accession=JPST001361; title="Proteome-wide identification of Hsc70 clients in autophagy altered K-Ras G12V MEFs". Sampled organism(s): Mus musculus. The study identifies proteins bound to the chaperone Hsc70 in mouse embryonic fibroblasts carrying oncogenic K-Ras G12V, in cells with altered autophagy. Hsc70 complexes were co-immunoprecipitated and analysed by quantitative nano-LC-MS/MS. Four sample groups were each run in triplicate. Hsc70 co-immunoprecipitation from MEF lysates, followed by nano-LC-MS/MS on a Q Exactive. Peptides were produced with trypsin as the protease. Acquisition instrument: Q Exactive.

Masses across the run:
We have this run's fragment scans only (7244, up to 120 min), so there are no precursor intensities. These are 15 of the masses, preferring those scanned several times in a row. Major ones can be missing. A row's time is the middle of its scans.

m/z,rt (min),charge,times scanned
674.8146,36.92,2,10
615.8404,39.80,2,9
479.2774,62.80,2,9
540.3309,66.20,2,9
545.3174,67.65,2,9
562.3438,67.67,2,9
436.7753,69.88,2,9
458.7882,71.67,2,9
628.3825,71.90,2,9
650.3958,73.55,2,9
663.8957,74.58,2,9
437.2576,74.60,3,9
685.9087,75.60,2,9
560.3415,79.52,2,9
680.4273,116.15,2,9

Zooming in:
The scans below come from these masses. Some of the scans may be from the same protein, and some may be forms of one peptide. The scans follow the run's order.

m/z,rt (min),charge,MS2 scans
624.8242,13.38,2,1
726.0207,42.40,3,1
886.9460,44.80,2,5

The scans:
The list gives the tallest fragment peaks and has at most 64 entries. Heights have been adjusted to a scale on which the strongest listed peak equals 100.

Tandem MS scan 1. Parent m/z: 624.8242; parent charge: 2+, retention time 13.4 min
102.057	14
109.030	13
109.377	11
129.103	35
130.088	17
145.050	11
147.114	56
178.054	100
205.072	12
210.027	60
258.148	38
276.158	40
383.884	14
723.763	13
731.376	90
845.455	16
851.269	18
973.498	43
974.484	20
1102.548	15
Ranking: {"RLASTSDIEEK": "85%"}
Assignments:
imm. E 102.057
y1-18 129.103
y1-17 130.088
y1 147.114
y2-18 258.148
y2 276.158
b7 731.376
b9 973.498
b10 1102.548

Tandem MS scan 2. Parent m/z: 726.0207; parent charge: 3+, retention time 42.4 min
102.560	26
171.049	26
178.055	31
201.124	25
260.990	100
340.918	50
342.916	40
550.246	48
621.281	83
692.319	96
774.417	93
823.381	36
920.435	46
Ranking: {"(ac)-TTYRPLPNDGVDLAASC(cam)GAR": "90%"}
Source protein: Signal-induced proliferation-associated 1-like protein 3 (Sipa1l3, G3X9J0)
Assignments:
y5 550.246
y6 621.281
y7 692.319
b6 774.417
y9 920.435

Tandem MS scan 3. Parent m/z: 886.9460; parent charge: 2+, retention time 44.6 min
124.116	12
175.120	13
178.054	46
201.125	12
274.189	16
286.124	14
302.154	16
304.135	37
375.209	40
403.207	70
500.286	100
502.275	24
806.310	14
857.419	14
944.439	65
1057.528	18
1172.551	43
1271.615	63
Ranking: {"VTCVVVDISQNDPEVR": "99%"}
Assignments:
y1 175.120
b2 201.125
y2 274.189
b3-18 286.124
int(CVV) 302.154
b3 304.135
a4 375.209
b4 403.207
y4 500.286
b5 502.275
y7 857.419
y8 944.439
y9 1057.528
y10 1172.551
y11 1271.615

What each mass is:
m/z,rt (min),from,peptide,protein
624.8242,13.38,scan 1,RLASTSDIEEK,-
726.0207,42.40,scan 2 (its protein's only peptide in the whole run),(ac)-TTYRPLPNDGVDLAASC(cam)GAR,Sipa1l3 (rests on one peptide)
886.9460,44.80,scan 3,VTCVVVDISQNDPEVR,-